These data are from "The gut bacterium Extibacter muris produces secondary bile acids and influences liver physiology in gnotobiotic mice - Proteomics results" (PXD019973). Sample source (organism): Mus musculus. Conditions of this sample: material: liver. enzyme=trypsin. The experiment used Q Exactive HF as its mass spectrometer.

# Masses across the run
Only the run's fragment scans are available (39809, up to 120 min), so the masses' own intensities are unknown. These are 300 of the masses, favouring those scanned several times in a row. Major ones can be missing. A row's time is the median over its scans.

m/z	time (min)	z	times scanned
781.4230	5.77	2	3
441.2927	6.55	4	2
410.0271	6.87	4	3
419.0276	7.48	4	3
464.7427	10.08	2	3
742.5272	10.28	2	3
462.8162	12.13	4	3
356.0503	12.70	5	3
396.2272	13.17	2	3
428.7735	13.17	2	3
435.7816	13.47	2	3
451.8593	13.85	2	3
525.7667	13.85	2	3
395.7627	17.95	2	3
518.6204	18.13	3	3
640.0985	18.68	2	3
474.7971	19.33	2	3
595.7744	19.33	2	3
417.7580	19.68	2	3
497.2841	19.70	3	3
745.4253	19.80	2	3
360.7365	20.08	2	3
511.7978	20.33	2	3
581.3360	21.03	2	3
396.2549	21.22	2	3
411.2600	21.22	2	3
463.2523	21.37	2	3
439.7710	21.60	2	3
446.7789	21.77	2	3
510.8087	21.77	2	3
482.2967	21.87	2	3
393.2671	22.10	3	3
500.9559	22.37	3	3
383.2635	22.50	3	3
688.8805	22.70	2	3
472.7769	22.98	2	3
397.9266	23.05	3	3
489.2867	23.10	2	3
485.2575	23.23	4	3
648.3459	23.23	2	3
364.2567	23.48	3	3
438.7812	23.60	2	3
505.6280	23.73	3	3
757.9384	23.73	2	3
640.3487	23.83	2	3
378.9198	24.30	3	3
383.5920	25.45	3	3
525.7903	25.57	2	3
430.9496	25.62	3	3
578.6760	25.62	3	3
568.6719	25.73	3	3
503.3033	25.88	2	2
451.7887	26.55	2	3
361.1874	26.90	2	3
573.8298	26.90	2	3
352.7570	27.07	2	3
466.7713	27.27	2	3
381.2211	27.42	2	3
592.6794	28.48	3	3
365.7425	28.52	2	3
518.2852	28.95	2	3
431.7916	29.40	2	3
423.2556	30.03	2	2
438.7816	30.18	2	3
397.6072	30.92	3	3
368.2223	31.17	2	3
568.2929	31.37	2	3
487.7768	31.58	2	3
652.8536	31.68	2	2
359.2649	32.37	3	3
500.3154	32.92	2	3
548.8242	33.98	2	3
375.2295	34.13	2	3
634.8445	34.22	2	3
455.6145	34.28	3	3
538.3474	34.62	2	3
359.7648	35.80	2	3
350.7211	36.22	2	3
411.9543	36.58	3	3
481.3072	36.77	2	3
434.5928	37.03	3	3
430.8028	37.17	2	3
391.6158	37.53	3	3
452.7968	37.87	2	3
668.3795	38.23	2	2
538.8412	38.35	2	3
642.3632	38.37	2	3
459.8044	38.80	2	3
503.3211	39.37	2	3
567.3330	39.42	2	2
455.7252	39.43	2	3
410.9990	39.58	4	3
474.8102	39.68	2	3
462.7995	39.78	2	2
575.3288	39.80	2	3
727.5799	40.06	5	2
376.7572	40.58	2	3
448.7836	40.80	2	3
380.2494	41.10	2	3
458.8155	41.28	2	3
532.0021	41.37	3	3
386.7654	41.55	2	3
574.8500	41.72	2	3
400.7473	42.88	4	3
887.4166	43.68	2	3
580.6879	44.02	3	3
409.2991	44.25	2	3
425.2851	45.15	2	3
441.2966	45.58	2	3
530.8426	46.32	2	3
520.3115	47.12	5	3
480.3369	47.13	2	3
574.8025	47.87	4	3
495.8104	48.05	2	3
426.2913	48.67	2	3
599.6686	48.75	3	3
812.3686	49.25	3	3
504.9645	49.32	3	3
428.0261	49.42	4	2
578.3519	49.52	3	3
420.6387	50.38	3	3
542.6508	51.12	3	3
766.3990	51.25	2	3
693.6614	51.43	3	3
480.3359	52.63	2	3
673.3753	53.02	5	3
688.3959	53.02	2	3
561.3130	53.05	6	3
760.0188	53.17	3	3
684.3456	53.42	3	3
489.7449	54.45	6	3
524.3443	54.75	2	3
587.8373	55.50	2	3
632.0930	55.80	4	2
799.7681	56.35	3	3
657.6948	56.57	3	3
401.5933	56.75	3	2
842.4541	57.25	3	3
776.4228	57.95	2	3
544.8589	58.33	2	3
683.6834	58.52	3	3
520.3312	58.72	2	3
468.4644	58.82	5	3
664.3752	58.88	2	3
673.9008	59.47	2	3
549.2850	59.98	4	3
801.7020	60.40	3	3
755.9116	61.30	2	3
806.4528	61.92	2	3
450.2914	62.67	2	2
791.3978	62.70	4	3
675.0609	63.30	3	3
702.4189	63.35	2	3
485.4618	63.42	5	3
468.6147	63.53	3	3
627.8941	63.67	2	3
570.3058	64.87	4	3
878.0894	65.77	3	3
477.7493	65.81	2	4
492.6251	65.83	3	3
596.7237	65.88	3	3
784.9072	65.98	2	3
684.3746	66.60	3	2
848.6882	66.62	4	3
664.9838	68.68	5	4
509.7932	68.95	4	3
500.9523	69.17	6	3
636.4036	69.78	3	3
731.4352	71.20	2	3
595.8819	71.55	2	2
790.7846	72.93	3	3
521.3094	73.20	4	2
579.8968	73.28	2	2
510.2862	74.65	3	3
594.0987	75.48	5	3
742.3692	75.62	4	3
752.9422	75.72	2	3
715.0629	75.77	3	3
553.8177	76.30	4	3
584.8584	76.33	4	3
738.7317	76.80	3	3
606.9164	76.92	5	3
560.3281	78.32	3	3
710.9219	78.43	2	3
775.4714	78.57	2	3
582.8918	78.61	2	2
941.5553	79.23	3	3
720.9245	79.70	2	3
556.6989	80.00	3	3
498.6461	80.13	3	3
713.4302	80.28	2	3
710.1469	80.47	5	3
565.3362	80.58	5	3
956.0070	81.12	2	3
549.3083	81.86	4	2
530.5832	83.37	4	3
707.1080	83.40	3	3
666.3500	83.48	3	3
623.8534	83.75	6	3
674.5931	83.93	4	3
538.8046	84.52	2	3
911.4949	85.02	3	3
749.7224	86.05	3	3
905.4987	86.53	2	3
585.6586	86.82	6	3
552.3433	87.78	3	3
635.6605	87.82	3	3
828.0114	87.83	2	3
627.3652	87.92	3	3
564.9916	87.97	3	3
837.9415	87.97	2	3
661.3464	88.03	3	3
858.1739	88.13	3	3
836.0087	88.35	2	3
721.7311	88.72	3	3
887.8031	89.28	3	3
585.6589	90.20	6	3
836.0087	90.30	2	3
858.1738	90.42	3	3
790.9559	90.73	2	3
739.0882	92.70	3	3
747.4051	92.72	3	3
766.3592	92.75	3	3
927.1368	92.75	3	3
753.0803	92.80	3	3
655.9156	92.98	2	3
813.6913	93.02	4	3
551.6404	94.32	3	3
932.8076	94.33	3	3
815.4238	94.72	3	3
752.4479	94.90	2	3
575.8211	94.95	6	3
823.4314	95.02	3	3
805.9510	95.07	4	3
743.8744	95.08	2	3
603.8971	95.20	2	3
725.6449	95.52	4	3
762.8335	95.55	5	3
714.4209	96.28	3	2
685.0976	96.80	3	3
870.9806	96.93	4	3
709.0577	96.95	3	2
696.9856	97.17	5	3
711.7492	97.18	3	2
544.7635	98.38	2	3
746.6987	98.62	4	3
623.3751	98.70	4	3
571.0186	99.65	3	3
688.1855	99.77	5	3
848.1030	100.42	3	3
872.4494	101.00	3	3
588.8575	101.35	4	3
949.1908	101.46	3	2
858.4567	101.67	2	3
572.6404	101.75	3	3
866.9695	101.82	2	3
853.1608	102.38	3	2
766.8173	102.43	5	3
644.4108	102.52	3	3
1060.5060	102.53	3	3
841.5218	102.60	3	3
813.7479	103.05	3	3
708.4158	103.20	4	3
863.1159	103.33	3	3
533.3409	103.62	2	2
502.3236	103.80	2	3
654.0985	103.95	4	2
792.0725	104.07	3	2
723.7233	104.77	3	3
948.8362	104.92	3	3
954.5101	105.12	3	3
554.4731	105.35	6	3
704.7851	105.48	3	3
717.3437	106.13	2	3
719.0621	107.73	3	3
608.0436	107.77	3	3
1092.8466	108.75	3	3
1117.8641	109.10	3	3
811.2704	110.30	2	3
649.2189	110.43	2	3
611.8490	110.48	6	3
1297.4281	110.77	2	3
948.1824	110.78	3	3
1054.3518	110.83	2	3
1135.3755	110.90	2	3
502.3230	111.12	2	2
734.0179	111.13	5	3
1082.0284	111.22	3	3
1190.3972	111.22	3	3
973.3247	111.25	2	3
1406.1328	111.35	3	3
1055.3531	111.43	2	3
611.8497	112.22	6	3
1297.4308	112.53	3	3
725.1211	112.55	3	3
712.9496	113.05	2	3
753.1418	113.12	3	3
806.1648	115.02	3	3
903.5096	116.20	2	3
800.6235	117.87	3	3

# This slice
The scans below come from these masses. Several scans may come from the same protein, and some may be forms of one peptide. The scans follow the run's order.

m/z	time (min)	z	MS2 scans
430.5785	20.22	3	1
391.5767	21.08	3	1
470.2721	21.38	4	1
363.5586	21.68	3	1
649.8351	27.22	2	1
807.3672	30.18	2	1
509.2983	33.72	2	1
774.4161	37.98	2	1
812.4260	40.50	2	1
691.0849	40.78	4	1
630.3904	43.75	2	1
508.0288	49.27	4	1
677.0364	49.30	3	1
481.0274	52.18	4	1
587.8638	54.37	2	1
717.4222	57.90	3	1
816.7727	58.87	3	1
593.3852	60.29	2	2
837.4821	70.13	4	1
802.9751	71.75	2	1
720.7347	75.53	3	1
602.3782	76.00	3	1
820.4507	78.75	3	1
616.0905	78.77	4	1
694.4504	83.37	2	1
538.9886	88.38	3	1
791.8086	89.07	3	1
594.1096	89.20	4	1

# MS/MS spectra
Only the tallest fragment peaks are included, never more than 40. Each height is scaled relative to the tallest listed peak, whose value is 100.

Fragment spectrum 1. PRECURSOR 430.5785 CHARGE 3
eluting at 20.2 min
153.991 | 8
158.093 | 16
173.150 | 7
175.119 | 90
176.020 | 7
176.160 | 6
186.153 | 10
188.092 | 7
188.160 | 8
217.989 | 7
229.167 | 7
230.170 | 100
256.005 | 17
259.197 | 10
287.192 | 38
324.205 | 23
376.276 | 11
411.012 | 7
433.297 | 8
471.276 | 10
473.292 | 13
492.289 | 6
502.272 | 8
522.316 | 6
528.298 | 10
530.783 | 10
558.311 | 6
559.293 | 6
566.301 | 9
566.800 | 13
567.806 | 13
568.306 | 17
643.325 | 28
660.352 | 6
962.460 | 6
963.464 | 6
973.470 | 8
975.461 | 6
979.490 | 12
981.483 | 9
Identified fragments: y1 +R = 175.119 | y3^2 +K[TMT6plex]D = 324.205 | y7^2 = 502.272 | b1 +[TMT6plex]-G = 287.192 | b3 +PS = 471.276 | b4 +G = 528.298 | b5 +D = 643.325 | b7^2 +K[TMT6plex]D = 558.311 | y1-NH3 = 158.093 | a1 = 259.197 | int DK[TMT6plex] = 473.292 | tag ion = 230.170
Possible sequences:
1. [TMT6plex]-GPSGDK[TMT6plex]DR (confident)

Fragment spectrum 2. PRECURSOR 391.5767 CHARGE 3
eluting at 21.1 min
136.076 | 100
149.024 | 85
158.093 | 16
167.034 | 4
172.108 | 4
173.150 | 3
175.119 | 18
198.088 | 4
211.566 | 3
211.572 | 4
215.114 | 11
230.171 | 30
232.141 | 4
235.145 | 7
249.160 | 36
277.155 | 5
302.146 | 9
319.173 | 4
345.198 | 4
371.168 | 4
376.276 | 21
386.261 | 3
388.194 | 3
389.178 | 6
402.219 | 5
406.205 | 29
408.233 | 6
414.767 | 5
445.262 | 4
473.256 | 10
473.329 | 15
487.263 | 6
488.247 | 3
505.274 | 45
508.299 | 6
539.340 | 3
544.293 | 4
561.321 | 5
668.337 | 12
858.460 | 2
Identified fragments: y1 +K[TMT6plex] = 376.276 | y2 +P = 473.329 | y6^2 = 414.767 | b1 +[TMT6plex]-D = 345.198 | b2 +G = 402.219 | b3 +A = 473.256 | b4 +A = 544.293 | a3 = 445.262 | tag ion = 230.171
Possible sequences:
1. [TMT6plex]-DGAARPK[TMT6plex] (probable)

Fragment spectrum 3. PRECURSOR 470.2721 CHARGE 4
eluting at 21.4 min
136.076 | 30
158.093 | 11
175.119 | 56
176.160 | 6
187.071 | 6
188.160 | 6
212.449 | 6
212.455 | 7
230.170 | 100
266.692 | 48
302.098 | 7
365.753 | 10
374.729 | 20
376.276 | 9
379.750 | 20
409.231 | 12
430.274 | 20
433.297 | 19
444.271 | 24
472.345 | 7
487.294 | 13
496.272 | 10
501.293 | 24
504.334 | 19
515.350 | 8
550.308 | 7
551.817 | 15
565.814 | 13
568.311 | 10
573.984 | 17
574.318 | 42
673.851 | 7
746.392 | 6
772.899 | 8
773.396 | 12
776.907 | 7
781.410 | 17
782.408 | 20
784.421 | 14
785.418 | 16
Identified fragments: y1 +R = 175.119 | y2^2 +K[TMT6plex] = 266.692 | y4^2 +SE = 374.729 | y6^2 +NE = 496.272 | b3^2 +[TMT6plex]-GK[TMT6plex]N = 379.750 | b4^2 +E = 444.271 | b5^2 +N = 501.293 | b6^2 +E = 565.814 | b8^2 +SE = 673.851 | y1-NH3 = 158.093 | y2-NH3 = 515.350 | tag ion = 230.170
Possible sequences:
1. [TMT6plex]-GK[TMT6plex]NENESEK[TMT6plex]R (confident)

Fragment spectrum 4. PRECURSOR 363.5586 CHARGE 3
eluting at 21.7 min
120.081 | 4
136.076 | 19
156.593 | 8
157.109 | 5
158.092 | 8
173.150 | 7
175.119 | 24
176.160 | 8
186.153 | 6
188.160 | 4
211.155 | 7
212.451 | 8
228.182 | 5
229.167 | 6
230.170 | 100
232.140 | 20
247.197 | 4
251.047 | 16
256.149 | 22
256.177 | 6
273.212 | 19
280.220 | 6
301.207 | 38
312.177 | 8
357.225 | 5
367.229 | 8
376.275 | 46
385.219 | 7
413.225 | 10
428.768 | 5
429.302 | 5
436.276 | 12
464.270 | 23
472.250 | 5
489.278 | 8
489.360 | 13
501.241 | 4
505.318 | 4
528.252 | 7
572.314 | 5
Identified fragments: y1 +K[TMT6plex] = 376.275 | y2 +L = 489.360 | b2 +RV = 256.177 | b3 +E = 385.219 | b4 +S = 472.250 | b2-NH3^2 = 120.081 | a2 = 228.182 | a3 = 357.225 | tag ion = 230.170
Possible sequences:
1. RVESQLK[TMT6plex] (confident)

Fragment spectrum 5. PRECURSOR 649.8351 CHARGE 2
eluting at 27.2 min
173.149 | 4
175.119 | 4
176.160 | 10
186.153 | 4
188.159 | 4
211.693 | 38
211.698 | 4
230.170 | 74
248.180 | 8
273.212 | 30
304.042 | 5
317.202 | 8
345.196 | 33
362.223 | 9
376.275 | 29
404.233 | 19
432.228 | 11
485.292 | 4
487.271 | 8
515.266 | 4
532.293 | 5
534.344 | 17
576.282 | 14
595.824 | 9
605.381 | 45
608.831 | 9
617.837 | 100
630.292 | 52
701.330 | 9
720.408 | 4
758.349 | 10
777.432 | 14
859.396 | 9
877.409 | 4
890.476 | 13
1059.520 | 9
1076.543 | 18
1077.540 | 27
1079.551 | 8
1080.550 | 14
Identified fragments: y1 +K[TMT6plex] = 376.275 | y3 +GT = 534.344 | y4 +A = 605.381 | y5 +D = 720.408 | b1 +[TMT6plex]-D = 345.196 | b2 +S = 432.228 | y7-CH4SO = 890.476 | b3-CH4SO = 515.266 | b4-CH4SO = 630.292 | b5-CH4SO = 701.330 | b6-CH4SO = 758.349 | b7-CH4SO = 859.396 | a1 = 317.202 | a2 = 404.233 | parent-CH4SO^2 = 617.837 | tag ion = 230.170
Possible sequences:
1. [TMT6plex]-DSM[Oxidation]DAGTK[TMT6plex] (confident)

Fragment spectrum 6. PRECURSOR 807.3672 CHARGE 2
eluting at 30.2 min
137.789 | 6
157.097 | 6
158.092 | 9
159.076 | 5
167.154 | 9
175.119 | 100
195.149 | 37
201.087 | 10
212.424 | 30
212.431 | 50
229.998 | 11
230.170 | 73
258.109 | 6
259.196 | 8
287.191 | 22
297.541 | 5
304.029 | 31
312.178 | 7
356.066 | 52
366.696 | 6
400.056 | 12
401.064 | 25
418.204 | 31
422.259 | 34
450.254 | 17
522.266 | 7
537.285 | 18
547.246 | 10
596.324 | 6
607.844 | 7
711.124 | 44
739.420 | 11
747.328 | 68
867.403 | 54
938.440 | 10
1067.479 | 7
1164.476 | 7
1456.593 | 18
Identified fragments: y1 +R = 175.119 | y3 +QD = 418.204 | y4 +E = 547.246 | y6 +AE = 747.328 | y10 = 1164.476 | b1 +[TMT6plex]-G = 287.191 | b2 +Y = 450.254 | b3 +S = 537.285 | b6 +SQD = 867.403 | b7 +A = 938.440 | b8 +E = 1067.479 | y1-NH3 = 158.092 | a1 = 259.196 | a2 = 422.259 | int AE = 201.087 | int EQ = 258.109 | tag ion = 230.170
Possible sequences:
1. [TMT6plex]-GYSSQDAEEQDR (confident)

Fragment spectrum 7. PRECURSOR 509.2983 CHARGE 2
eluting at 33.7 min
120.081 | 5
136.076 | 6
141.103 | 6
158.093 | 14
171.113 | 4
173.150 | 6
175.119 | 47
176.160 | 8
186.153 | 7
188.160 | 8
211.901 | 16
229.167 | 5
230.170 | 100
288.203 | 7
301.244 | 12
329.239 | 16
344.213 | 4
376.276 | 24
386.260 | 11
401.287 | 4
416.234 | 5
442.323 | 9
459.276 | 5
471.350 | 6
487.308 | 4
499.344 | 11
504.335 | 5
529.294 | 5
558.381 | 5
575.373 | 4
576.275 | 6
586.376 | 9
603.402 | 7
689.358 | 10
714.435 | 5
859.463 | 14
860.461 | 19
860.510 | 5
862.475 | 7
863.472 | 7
Identified fragments: y1 +R = 175.119 | y5 = 576.275 | y6 +L = 689.358 | b1 +[TMT6plex]-V = 329.239 | b2 +L = 442.323 | b3 +G = 499.344 | b4 +S = 586.376 | b5 +Q = 714.435 | y1-NH3 = 158.093 | a1 = 301.244 | a3 = 471.350 | a4 = 558.381 | tag ion = 230.170
Possible sequences:
1. [TMT6plex]-VLGSQER (confident)

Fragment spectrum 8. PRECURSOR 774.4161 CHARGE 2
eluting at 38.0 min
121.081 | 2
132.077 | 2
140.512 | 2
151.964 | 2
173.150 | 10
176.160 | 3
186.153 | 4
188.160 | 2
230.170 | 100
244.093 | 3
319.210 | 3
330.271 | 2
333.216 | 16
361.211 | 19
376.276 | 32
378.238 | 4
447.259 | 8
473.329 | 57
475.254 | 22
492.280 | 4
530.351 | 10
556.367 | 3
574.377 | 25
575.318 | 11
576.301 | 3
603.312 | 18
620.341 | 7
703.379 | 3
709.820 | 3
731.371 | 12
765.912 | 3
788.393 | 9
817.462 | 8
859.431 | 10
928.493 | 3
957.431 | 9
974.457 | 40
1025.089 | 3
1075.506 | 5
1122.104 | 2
Identified fragments: y1 +K[TMT6plex] = 376.276 | y2 +P = 473.329 | y3 +T = 574.377 | y6 +GAD = 817.462 | b1 +[TMT6plex]-M = 361.211 | b2 +N = 475.254 | b3 +Q = 603.312 | b4 +Q = 731.371 | b5 +G = 788.393 | b6 +A = 859.431 | b7 +D = 974.457 | b8 +T = 1075.506 | y3-H2O = 556.367 | y7-NH3 = 928.493 | b7-NH3 = 957.431 | a1 = 333.216 | a2 = 447.259 | a3 = 575.318 | a4 = 703.379 | int GAD = 244.093 | tag ion = 230.170
Possible sequences:
1. [TMT6plex]-MNQQGADTPK[TMT6plex] (confident)

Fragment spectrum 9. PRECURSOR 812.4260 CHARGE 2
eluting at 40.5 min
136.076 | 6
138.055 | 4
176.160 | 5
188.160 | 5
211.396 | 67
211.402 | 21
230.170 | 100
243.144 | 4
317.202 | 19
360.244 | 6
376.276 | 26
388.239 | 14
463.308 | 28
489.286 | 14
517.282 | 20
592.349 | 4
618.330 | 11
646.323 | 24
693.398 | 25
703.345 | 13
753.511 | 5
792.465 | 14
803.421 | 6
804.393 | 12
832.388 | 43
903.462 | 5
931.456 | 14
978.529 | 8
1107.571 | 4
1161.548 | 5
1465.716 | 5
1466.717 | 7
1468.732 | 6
Identified fragments: y1 +K[TMT6plex] = 376.276 | y2 +S = 463.308 | y3 +E = 592.349 | y4 +T = 693.398 | y5 +V = 792.465 | y7 +GE = 978.529 | y8 +E = 1107.571 | b1 +[TMT6plex]-S = 317.202 | b2 +A = 388.239 | b3 +E = 517.282 | b4 +E = 646.323 | b5 +G = 703.345 | b6 +E = 832.388 | b7 +V = 931.456 | b9 +TE = 1161.548 | a2 = 360.244 | a3 = 489.286 | a4 = 618.330 | a6 = 804.393 | a7 = 903.462 | parent-H2O^2 = 803.421 | tag ion = 230.170
Possible sequences:
1. [TMT6plex]-SAEEGEVTESK[TMT6plex] (confident)

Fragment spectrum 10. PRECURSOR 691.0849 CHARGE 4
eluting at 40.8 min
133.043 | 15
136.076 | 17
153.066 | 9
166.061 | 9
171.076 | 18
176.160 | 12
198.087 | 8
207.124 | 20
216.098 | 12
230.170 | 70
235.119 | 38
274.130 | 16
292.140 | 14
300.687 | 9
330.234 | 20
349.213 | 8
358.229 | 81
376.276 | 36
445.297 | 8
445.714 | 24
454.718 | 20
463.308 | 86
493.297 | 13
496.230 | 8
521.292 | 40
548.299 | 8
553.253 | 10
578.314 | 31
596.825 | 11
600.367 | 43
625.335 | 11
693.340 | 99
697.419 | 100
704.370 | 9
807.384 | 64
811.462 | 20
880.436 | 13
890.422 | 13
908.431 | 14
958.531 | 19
Identified fragments: nothing assigned
Possible sequences: unidentified

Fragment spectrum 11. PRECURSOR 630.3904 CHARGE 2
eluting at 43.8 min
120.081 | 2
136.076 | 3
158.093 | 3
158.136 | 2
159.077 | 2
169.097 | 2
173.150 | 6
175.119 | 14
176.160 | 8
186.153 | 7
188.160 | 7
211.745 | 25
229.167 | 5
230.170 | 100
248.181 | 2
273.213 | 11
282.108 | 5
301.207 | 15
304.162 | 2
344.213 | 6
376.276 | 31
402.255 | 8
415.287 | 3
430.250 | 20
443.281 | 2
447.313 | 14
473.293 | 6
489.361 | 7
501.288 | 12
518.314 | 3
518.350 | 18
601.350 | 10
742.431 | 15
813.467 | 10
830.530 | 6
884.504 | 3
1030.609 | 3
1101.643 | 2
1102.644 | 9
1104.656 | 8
Identified fragments: y1 +K[TMT6plex] = 376.276 | y2 +A = 447.313 | y3 +A = 518.350 | y6 +AQI = 830.530 | b1 +[TMT6plex]-A = 301.207 | b2 +E = 430.250 | b3 +A = 501.288 | b5 +QI = 742.431 | b6 +A = 813.467 | b7 +A = 884.504 | a1 = 273.213 | a2 = 402.255 | a3 = 473.293 | tag ion = 230.170
Possible sequences:
1. [TMT6plex]-AEAQIAAK[TMT6plex] (confident)

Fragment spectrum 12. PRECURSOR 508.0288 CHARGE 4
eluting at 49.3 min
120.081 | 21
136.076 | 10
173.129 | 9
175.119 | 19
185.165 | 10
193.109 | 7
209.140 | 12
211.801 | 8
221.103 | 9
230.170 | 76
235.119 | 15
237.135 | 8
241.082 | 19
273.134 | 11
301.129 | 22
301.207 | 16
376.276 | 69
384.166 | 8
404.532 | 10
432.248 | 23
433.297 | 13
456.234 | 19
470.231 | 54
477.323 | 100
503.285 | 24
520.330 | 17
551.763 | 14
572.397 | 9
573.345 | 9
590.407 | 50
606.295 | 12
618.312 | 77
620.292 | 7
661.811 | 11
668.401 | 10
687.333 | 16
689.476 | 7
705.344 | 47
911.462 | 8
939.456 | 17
Identified fragments: y1 +K[TMT6plex] = 376.276 | y2 +T = 477.323 | y3 +L = 590.407 | y4 +V = 689.476 | b1 +[TMT6plex]-A = 301.207 | b2 +M = 432.248 | b3 +A = 503.285 | b4 +D = 618.312 | b5 +S = 705.344 | b7 +PH = 939.456 | b7^2 = 470.231 | b8^2 +Y = 551.763 | b9^2 +H = 620.292 | y3-H2O = 572.397 | b5-H2O = 687.333 | b10-H2O^2 = 661.811 | a7 = 911.462 | int PH = 235.119 | int HY-CO = 273.134 | int HY = 301.129 | Y immonium = 136.076 | tag ion = 230.170
Possible sequences:
1. [TMT6plex]-AMADSPHYHTVLTK[TMT6plex] (confident)

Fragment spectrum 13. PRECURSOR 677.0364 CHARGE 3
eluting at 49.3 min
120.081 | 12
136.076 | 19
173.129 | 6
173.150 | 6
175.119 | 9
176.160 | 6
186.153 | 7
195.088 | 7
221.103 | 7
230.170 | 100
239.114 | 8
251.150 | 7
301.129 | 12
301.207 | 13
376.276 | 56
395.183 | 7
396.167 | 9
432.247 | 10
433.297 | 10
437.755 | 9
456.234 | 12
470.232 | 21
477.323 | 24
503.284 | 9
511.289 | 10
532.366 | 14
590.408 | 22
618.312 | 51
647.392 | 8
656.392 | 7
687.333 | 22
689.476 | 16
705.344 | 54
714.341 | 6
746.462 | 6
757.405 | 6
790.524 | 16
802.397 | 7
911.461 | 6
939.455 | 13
Same neutral mass as scan 12, in a different charge state and at about the same time. The peaks in common include that scan's b4, b5, b7, b7^2, y1, y2, y3 and y4.
Identified fragments: y1 +K[TMT6plex] = 376.276 | y2 +T = 477.323 | y3 +L = 590.408 | y4 +V = 689.476 | y5 +T = 790.524 | b1 +[TMT6plex]-A = 301.207 | b2 +M = 432.247 | b3 +A = 503.284 | b4 +D = 618.312 | b5 +S = 705.344 | b6 +P = 802.397 | b7 +H = 939.455 | b7^2 = 470.232 | b5-H2O = 687.333 | a7 = 911.461 | int HT-H2O = 221.103 | int HT = 239.114 | int HY = 301.129 | Y immonium = 136.076 | tag ion = 230.170
Possible sequences:
1. [TMT6plex]-AMADSPHYHTVLTK[TMT6plex] (confident)

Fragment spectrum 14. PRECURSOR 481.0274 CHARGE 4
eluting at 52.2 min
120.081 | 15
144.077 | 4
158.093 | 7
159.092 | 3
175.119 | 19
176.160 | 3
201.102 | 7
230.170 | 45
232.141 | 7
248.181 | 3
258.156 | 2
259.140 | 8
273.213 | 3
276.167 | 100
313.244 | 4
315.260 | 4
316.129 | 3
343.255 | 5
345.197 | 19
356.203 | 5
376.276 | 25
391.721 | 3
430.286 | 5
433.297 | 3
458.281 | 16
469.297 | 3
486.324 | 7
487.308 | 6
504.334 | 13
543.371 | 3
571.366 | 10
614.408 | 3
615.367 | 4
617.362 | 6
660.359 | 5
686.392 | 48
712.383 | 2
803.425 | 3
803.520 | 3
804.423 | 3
Identified fragments: y1 +K[TMT6plex] = 376.276 | y2 +Q = 504.334 | b2 +QK[TMT6plex] = 486.324 | y2-NH3 = 487.308 | y3-NH3 = 615.367 | b2-NH3 = 469.297 | b4-NH3 = 712.383 | b4-H2O^2 = 356.203 | b5-H2O^2 = 391.721 | F immonium = 120.081 | tag ion = 230.170
Possible sequences:
1. QK[TMT6plex]QDAFALASQQK[TMT6plex] (likely)

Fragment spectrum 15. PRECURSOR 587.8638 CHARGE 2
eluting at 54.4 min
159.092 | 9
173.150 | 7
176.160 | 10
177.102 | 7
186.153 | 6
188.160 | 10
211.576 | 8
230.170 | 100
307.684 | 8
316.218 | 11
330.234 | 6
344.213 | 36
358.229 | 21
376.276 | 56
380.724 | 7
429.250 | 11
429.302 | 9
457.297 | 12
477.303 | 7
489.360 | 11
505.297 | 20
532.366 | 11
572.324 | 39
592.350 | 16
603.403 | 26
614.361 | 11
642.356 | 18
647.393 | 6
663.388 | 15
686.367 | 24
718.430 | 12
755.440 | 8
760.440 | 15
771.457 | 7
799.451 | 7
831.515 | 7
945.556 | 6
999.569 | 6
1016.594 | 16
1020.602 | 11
Identified fragments: y1 +K[TMT6plex] = 376.276 | y2 +L = 489.360 | y4 +GG = 603.403 | y5 +D = 718.430 | y6 +L = 831.515 | b1 +[TMT6plex]-N = 344.213 | b2 +L = 457.297 | b3 +D = 572.324 | b5 +GG = 686.367 | b6 +L = 799.451 | a1 = 316.218 | a2 = 429.302 | a6 = 771.457 | tag ion = 230.170
Possible sequences:
1. [TMT6plex]-NLDGGLK[TMT6plex] (possible)
2. [TMT6plex]-NLGDGLK[TMT6plex] (unlikely)
Another precursor seems to contribute: [TMT6plex]-QFHLHWGSSDDHGSEHTVDGVK[TMT6plex], charge 5, m/z 587.49; its peaks: b2 = 505.297 | y3 = 532.366 | b3 = 642.356 | y4 = 647.393 | b4 = 755.440

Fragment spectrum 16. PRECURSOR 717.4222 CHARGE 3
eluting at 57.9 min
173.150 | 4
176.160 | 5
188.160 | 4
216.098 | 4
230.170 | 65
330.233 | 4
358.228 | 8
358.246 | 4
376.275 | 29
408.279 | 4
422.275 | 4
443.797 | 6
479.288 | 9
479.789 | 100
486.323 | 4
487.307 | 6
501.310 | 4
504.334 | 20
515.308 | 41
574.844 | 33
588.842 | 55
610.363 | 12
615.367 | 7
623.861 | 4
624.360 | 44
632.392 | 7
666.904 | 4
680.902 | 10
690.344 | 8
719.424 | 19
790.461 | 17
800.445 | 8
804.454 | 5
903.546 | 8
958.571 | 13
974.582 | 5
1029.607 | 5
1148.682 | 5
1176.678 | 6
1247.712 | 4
Identified fragments: y1 +K[TMT6plex] = 376.275 | y2 +Q = 504.334 | y3 +Q = 632.392 | y4 +S = 719.424 | y5 +A = 790.461 | y6 +L = 903.546 | y7 +A = 974.582 | b1 +[TMT6plex]-Q = 358.228 | b2^2 +K[TMT6plex] = 358.246 | b3^2 +Q = 422.275 | b4 +D = 958.571 | b4^2 = 479.789 | b5 +A = 1029.607 | b5^2 = 515.308 | b6 +F = 1176.678 | b6^2 = 588.842 | b7 +A = 1247.712 | b7^2 = 624.360 | b8^2 +L = 680.902 | y2-H2O = 486.323 | y2-NH3 = 487.307 | y3-NH3 = 615.367 | a1 = 330.233 | a6 = 1148.682 | int SQ = 216.098 | tag ion = 230.170
Possible sequences:
1. [TMT6plex]-QK[TMT6plex]QDAFALASQQK[TMT6plex] (confident)

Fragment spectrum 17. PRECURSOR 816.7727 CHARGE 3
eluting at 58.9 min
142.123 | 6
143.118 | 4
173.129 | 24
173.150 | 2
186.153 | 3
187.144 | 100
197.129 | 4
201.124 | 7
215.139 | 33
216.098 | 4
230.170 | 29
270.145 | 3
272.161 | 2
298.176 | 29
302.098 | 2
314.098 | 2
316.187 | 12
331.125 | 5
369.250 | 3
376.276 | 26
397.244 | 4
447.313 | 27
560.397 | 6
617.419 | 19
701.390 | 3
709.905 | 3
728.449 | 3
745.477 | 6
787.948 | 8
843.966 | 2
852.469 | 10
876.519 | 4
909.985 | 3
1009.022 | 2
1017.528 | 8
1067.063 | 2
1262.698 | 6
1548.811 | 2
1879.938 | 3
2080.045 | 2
Identified fragments: y1 +K[TMT6plex] = 376.276 | y2 +A = 447.313 | y3 +L = 560.397 | y4 +G = 617.419 | y5 +Q = 745.477 | y6 +M = 876.519 | y10 = 1262.698 | y11^2 +R = 709.905 | y13^2 +GV = 787.948 | y14^2 +E = 852.469 | y15^2 +D = 909.985 | y17^2 +SQ = 1017.528 | y18^2 +V = 1067.063 | b2 +TI = 215.139 | b3 +T = 316.187 | y5-NH3 = 728.449 | y11-NH3^2 = 701.390 | y17-NH3^2 = 1009.022 | b2-H2O = 197.129 | b3-H2O = 298.176 | b4-H2O = 397.244 | a2 = 187.144 | int TV-CO = 173.129 | int TV = 201.124 | int SQ = 216.098 | int DEG = 302.098 | int SQD = 331.125 | tag ion = 230.170
Possible sequences:
1. TITVSQDEGVRPSTTMQGLAK[TMT6plex] (confident)

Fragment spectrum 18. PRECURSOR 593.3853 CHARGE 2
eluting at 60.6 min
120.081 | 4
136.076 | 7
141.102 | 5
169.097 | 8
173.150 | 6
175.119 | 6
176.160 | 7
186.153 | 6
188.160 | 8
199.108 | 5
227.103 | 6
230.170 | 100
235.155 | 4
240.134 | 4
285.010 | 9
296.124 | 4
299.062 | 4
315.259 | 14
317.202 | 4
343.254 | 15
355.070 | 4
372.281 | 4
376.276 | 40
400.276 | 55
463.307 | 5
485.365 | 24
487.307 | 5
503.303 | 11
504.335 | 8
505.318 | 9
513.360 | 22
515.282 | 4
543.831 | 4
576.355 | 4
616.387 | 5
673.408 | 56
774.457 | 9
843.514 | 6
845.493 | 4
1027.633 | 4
Identified fragments: y1 +K[TMT6plex] = 376.276 | y2 +E = 505.318 | y3 +A = 576.355 | y4 +P = 673.408 | y6 +GI = 843.514 | b1 +[TMT6plex]-L = 343.254 | b2 +G = 400.276 | b3 +I = 513.360 | y2-H2O = 487.307 | a1 = 315.259 | a2 = 372.281 | a3 = 485.365 | int PA-CO = 141.102 | int PA = 169.097 | tag ion = 230.170
Possible sequences:
1. [TMT6plex]-LGIPAEK[TMT6plex] (confident)

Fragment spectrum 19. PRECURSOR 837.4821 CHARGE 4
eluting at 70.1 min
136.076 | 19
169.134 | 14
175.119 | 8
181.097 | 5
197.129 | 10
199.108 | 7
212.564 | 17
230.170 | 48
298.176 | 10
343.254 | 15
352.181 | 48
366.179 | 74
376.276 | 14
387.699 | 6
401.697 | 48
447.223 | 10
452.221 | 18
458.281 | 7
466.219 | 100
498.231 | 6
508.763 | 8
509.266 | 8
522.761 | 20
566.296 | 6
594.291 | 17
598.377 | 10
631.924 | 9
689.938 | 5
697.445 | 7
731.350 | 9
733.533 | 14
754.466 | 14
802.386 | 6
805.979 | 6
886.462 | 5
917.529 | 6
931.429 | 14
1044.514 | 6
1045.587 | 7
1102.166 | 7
Identified fragments: y1 +K[TMT6plex] = 376.276 | y2 +K[TMT6plex] = 733.533 | y5^2 +K[TMT6plex]GD = 631.924 | y14^2 = 1102.166 | b2 +[TMT6plex]-GC[Carbamidomethyl] = 447.223 | b3 +F = 594.291 | b4 +H = 731.350 | b4^2 = 366.179 | b5 +A = 802.386 | b5^2 = 401.697 | b6 +E = 931.429 | b6^2 = 466.219 | b7 +I = 1044.514 | b7^2 = 522.761 | a3 = 566.296 | int VP-CO = 169.134 | int VP = 197.129 | int PVT = 298.176 | tag ion = 230.170
Possible sequences:
1. [TMT6plex]-GC[Carbamidomethyl]FHAEIVPVTTTVLNDK[TMT6plex]GDK[TMT6plex]K[TMT6plex] with an M+1 precursor (probable)

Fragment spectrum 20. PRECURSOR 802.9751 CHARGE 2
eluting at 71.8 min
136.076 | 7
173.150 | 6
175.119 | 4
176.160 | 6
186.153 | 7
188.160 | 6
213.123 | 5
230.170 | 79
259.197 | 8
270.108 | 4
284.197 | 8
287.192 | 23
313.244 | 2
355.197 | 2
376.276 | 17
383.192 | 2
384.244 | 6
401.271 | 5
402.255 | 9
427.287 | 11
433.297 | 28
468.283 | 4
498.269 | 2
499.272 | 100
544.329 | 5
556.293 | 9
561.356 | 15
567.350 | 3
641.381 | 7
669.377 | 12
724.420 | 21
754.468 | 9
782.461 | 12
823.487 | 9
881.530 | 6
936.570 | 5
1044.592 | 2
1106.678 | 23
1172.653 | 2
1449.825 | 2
Identified fragments: y1 +K[TMT6plex] = 376.276 | y2 +G = 433.297 | y3 +Q = 561.356 | y4 +Y = 724.420 | y5 +V = 823.487 | y6 +L = 936.570 | y8 +GL = 1106.678 | b1 +[TMT6plex]-G = 287.192 | b2 +P = 384.244 | b3 +N[Deamidated] = 499.272 | b4 +G = 556.293 | b5 +L = 669.377 | b6 +L = 782.461 | b7 +V = 881.530 | b8 +Y = 1044.592 | b9 +Q = 1172.653 | y3-NH3 = 544.329 | a1 = 259.197 | a5 = 641.381 | a6 = 754.468 | int PN[Deamidated]G = 270.108 | int GLL = 284.197 | int PN[Deamidated]GL = 383.192 | Y immonium = 136.076 | tag ion = 230.170
Possible sequences:
1. [TMT6plex]-GPN[Deamidated]GLLVYQGK[TMT6plex] (confident)

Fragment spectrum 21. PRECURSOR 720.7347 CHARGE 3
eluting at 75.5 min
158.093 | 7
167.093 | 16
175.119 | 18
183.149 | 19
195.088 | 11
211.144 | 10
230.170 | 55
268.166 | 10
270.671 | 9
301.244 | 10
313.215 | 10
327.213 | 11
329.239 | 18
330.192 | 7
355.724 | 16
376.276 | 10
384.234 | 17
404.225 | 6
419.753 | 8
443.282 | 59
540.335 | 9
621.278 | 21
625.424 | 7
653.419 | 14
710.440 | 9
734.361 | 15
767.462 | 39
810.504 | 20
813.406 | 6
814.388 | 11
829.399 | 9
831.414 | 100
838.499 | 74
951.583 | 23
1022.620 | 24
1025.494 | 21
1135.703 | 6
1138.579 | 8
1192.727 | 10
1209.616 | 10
Identified fragments: y1 +R = 175.119 | y4 +TGA = 404.225 | y6 +GC[Carbamidomethyl] = 621.278 | y7 +L = 734.361 | y8 +P = 831.414 | y10 +GH = 1025.494 | y11 +L = 1138.579 | y12 +A = 1209.616 | b1 +[TMT6plex]-V = 329.239 | b2 +N = 443.282 | b3 +P = 540.335 | b4 +L = 653.419 | b5 +G = 710.440 | b6 +G = 767.462 | b7 +A = 838.499 | b8 +I = 951.583 | b9 +A = 1022.620 | b10 +L = 1135.703 | b11 +G = 1192.727 | y1-NH3 = 158.093 | y8-H2O = 813.406 | y8-NH3 = 814.388 | a1 = 301.244 | a4 = 625.424 | a7 = 810.504 | int GH-CO = 167.093 | int PL-CO = 183.149 | int GH = 195.088 | int PL = 211.144 | int PLG = 268.166 | tag ion = 230.170
Possible sequences:
1. [TMT6plex]-VNPLGGAIALGHPLGC[Carbamidomethyl]TGAR (confident)

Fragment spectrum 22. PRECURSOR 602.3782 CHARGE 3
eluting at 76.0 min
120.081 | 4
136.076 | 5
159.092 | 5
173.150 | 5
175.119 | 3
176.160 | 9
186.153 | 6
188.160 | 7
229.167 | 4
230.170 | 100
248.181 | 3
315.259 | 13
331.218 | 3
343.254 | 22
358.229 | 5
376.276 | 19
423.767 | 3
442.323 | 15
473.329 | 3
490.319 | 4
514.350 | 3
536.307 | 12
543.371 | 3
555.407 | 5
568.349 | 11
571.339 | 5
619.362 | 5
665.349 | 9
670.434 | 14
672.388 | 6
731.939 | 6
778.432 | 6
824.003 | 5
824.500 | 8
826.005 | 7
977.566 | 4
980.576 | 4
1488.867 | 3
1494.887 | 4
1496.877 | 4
Identified fragments: y1 +K[TMT6plex] = 376.276 | y2 +C[Carbamidomethyl] = 536.307 | y3 +E = 665.349 | y4 +L = 778.432 | y5^2 +K[TMT6plex] = 568.349 | y8^2 +VLD = 731.939 | b1 +[TMT6plex]-I = 343.254 | b2 +V = 442.323 | b3 +L = 555.407 | b4 +D = 670.434 | b5^2 +K[TMT6plex] = 514.350 | a1 = 315.259 | tag ion = 230.170
Possible sequences:
1. [TMT6plex]-IVLDK[TMT6plex]LEC[Carbamidomethyl]K[TMT6plex] (confident)

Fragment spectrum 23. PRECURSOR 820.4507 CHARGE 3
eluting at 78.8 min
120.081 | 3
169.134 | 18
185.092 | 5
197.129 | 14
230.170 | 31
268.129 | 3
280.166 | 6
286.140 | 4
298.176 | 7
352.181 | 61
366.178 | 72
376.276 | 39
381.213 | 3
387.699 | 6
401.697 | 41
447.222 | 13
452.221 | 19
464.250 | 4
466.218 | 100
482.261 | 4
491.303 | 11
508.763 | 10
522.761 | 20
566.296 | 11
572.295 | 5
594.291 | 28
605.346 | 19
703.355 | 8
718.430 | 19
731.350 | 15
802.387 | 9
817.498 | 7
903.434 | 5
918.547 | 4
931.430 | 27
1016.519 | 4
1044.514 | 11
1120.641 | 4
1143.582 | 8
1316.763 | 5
Identified fragments: y1 +K[TMT6plex] = 376.276 | y2 +D = 491.303 | y3 +N = 605.346 | y4 +L = 718.430 | y5 +V = 817.498 | y6 +T = 918.547 | y8 +TT = 1120.641 | y10 +PV = 1316.763 | b2 +[TMT6plex]-GC[Carbamidomethyl] = 447.222 | b3 +F = 594.291 | b4 +H = 731.350 | b4^2 = 366.178 | b5 +A = 802.387 | b5^2 = 401.697 | b6 +E = 931.430 | b6^2 = 466.218 | b7 +I = 1044.514 | b7^2 = 522.761 | b8 +V = 1143.582 | b8^2 = 572.295 | a3 = 566.296 | a4 = 703.355 | a6 = 903.434 | a7 = 1016.519 | int VP-CO = 169.134 | int VP = 197.129 | int PVT-H2O = 280.166 | int PVT = 298.176 | F immonium = 120.081 | tag ion = 230.170
Possible sequences:
1. [TMT6plex]-GC[Carbamidomethyl]FHAEIVPVTTTVLNDK[TMT6plex] (confident)

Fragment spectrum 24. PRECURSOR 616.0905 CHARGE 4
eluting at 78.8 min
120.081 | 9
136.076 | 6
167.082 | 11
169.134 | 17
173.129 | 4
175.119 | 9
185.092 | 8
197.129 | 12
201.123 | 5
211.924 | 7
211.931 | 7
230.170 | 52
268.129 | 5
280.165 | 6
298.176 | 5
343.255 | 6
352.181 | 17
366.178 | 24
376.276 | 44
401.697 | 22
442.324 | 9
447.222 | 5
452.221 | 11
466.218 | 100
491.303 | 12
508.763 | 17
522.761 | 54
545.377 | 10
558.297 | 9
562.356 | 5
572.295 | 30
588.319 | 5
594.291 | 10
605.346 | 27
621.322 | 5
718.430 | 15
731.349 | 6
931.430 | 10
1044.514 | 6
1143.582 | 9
Identified fragments: y1 +K[TMT6plex] = 376.276 | y2 +D = 491.303 | y3 +N = 605.346 | y4 +L = 718.430 | b2 +[TMT6plex]-GC[Carbamidomethyl] = 447.222 | b3 +F = 594.291 | b4 +H = 731.349 | b4^2 = 366.178 | b5^2 +A = 401.697 | b6 +E = 931.430 | b6^2 = 466.218 | b7 +I = 1044.514 | b7^2 = 522.761 | b8 +V = 1143.582 | b8^2 = 572.295 | y3-NH3 = 588.319 | int VP-CO = 169.134 | int VT-CO = 173.129 | int VP = 197.129 | int VT = 201.123 | int PVT-H2O = 280.165 | int PVT = 298.176 | F immonium = 120.081 | tag ion = 230.170
Possible sequences:
1. [TMT6plex]-GC[Carbamidomethyl]FHAEIVPVTTTVLNDK[TMT6plex] with an M+2 precursor (confident)

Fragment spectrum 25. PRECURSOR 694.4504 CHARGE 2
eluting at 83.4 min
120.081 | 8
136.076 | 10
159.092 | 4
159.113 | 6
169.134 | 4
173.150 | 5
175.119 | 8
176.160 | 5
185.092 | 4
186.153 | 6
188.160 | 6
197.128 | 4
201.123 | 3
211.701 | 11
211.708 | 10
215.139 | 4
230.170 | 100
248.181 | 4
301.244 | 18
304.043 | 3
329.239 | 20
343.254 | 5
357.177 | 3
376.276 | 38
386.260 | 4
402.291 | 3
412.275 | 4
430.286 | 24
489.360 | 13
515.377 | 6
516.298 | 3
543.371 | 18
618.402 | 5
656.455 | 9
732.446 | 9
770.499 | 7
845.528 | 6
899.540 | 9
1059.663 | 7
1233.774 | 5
Identified fragments: y1 +K[TMT6plex] = 376.276 | y2 +L = 489.360 | y3 +E = 618.402 | y4 +N = 732.446 | y5 +L = 845.528 | y7 +TL = 1059.663 | b1 +[TMT6plex]-V = 329.239 | b2 +T = 430.286 | b3 +L = 543.371 | b4 +L = 656.455 | b5 +N = 770.499 | b6 +E = 899.540 | b2-H2O = 412.275 | a1 = 301.244 | a2 = 402.291 | a3 = 515.377 | int TL-H2O = 197.128 | int TL = 215.139 | int LNE = 357.177 | tag ion = 230.170
Possible sequences:
1. [TMT6plex]-VTLLNELK[TMT6plex] (confident)

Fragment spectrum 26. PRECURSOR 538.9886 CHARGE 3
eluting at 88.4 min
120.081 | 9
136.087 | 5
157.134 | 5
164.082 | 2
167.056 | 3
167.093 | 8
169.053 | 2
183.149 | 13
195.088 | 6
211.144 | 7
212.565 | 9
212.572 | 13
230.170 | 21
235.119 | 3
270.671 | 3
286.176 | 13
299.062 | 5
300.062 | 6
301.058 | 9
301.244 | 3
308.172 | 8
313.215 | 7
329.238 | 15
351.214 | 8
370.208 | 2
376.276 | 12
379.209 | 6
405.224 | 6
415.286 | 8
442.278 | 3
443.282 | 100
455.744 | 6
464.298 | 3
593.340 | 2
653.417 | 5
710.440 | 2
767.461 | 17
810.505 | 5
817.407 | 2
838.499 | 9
Compared with scan 21, this peptide measures about 545.24 Da lighter. The peaks in common include that scan's b1, b2, b4, b5, b6 and b7. Moved by the same mass: that scan's y8 to 286.176 (y3 here), y11 to 593.340 (y6 here).
Identified fragments: y3 +PLG = 286.176 | y6 +LGH = 593.340 | b1 +[TMT6plex]-V = 329.238 | b2 +N = 443.282 | b4 +PL = 653.417 | b5 +G = 710.440 | b6 +G = 767.461 | b7 +A = 838.499 | y4-H2O = 405.224 | a1 = 301.244 | a2 = 415.286 | a7 = 810.505 | int GH-CO = 167.093 | int PL-CO = 183.149 | int GH = 195.088 | int PL = 211.144 | int HP = 235.119 | int LGH = 308.172 | int ALGH = 379.209 | tag ion = 230.170
Possible sequences:
1. [TMT6plex]-VNPLGGAIALGHPLG (confident)

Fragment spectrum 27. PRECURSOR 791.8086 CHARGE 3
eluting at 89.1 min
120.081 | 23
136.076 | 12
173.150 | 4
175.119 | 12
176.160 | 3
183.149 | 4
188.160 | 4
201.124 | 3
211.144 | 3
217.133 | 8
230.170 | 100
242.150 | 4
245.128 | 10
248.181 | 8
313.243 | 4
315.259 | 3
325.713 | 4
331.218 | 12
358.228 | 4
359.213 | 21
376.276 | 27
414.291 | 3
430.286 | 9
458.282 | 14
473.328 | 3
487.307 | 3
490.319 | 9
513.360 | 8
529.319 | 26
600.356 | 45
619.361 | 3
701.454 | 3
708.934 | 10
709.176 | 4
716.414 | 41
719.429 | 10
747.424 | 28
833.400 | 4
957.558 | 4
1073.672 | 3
Identified fragments: y1 +K[TMT6plex] = 376.276 | y2 +N = 490.319 | y3 +E = 619.361 | y4 +P = 716.414 | y5 +K[TMT6plex] = 1073.672 | y8^2 +PFV = 708.934 | b1 +[TMT6plex]-E = 359.213 | b2 +V = 458.282 | b3 +A = 529.319 | b4 +A = 600.356 | b5 +F = 747.424 | b7 +PL = 957.558 | a1 = 331.218 | a2 = 430.286 | a5 = 719.429 | int PL-CO = 183.149 | int PL = 211.144 | int FP-CO = 217.133 | int VAA = 242.150 | int FP = 245.128 | int PFVK[TMT6plex] = 701.454 | F immonium = 120.081 | tag ion = 230.170
Possible sequences:
1. [TMT6plex]-EVAAFPLPFVK[TMT6plex]PENK[TMT6plex] (confident)

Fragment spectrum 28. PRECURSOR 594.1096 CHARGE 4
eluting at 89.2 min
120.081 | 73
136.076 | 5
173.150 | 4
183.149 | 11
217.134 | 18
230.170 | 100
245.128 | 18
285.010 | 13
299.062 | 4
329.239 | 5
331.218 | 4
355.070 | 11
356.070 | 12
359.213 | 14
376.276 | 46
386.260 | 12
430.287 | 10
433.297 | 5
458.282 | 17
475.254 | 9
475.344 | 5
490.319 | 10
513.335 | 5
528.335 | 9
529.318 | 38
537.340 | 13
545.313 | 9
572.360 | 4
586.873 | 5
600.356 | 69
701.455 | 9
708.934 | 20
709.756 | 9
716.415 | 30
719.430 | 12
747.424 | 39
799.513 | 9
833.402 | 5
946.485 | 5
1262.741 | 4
Same neutral mass as scan 27, at another charge and at about the same time. The peaks in common include that scan's b2, b3, b4, b5, y1, y2, y4 and y8^2.
Identified fragments: y1 +K[TMT6plex] = 376.276 | y2 +N = 490.319 | y4 +PE = 716.415 | y5^2 +K[TMT6plex] = 537.340 | y6^2 +V = 586.873 | y8^2 +PF = 708.934 | b1 +[TMT6plex]-E = 359.213 | b2 +V = 458.282 | b3 +A = 529.318 | b4 +A = 600.356 | b5 +F = 747.424 | y5-H2O^2 = 528.335 | a1 = 331.218 | a2 = 430.287 | a4 = 572.360 | a5 = 719.430 | int FP-CO = 217.134 | int FP = 245.128 | int PFVK[TMT6plex] = 701.455 | F immonium = 120.081 | tag ion = 230.170
Possible sequences:
1. [TMT6plex]-EVAAFPLPFVK[TMT6plex]PENK[TMT6plex] (confident)

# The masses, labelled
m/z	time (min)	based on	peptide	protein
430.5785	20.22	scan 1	[TMT6plex]-GPSGDK[TMT6plex]DR	Cbs
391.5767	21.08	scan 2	[TMT6plex]-DGAARPK[TMT6plex]	Tnks1bp1
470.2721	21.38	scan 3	[TMT6plex]-GK[TMT6plex]NENESEK[TMT6plex]R	Eif1ax (or a close relative)
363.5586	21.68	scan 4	RVESQLK[TMT6plex]	Got2
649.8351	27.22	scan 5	[TMT6plex]-DSM[Oxidation]DAGTK[TMT6plex]	Fam136a
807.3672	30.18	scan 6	[TMT6plex]-GYSSQDAEEQDR	Tnks1bp1
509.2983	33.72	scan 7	[TMT6plex]-VLGSQER	Tnks1bp1
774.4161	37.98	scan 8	[TMT6plex]-MNQQGADTPK[TMT6plex]	Sec14l2
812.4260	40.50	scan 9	[TMT6plex]-SAEEGEVTESK[TMT6plex]	Tnks1bp1
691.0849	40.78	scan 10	not assigned	-
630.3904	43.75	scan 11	[TMT6plex]-AEAQIAAK[TMT6plex]	Got2
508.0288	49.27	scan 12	[TMT6plex]-AMADSPHYHTVLTK[TMT6plex]	Cbs
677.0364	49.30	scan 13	[TMT6plex]-AMADSPHYHTVLTK[TMT6plex]	Cbs
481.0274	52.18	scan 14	QK[TMT6plex]QDAFALASQQK[TMT6plex] (uncertain)	Acaa1b, if the peptide is right
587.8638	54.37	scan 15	[TMT6plex]-NLDGGLK[TMT6plex] (uncertain)	-
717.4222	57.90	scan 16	[TMT6plex]-QK[TMT6plex]QDAFALASQQK[TMT6plex]	Acaa1b
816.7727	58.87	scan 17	TITVSQDEGVRPSTTMQGLAK[TMT6plex]	Acaa1b (or a close relative)
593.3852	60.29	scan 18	[TMT6plex]-LGIPAEK[TMT6plex]	Acaa1b (or a close relative)
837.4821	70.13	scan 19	[TMT6plex]-GC[Carbamidomethyl]FHAEIVPVTTTVLNDK[TMT6plex]GDK[TMT6plex]K[TMT6plex] with an M+1 precursor	Acaa1b
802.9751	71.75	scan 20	[TMT6plex]-GPN[Deamidated]GLLVYQGK[TMT6plex]	Cyb5r3
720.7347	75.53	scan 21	[TMT6plex]-VNPLGGAIALGHPLGC[Carbamidomethyl]TGAR	Acaa1b (or a close relative)
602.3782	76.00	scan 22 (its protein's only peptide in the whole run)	[TMT6plex]-IVLDK[TMT6plex]LEC[Carbamidomethyl]K[TMT6plex]	Gchfr (rests on one peptide)
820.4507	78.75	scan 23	[TMT6plex]-GC[Carbamidomethyl]FHAEIVPVTTTVLNDK[TMT6plex]	Acaa1b
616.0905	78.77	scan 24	[TMT6plex]-GC[Carbamidomethyl]FHAEIVPVTTTVLNDK[TMT6plex] with an M+2 precursor	Acaa1b
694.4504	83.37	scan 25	[TMT6plex]-VTLLNELK[TMT6plex]	Acaa1b (or a close relative)
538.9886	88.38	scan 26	[TMT6plex]-VNPLGGAIALGHPLG	Acaa1b (or a close relative)
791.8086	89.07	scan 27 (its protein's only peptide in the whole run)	[TMT6plex]-EVAAFPLPFVK[TMT6plex]PENK[TMT6plex]	Gldc (rests on one peptide)
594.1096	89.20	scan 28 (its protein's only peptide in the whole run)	[TMT6plex]-EVAAFPLPFVK[TMT6plex]PENK[TMT6plex]	Gldc (rests on one peptide)

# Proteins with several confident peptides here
- Scans 1, 12 and 13: 2 peptides of Cystathionine beta-synthase (Cbs, Q91WT9). These scans cover residues 31-38 and 56-69 of its 561 residues.
- Scans 2, 6, 7 and 9: 4 peptides of 182 kDa tankyrase-1-binding protein (Tnks1bp1, P58871). These scans cover residues 909-920, 962-968, 1030-1036 and 1657-1667 of its 1720 residues.
- Scans 4 and 11: 2 peptides of Aspartate aminotransferase, mitochondrial (Got2, P05202). These scans cover residues 83-90 and 303-309 of its 430 residues.
- Scans 16, 17, 18, 19, 21, 23, 24, 25 and 26: 8 peptides of 3-ketoacyl-CoA thiolase B, peroxisomal (Acaa1b, Q8VCH0). These scans cover residues 197-209, 217-259, 359-385 and 388-395 of its 424 residues. 5 of the peptides could also come from a close relative. Scan 14 may belong here too.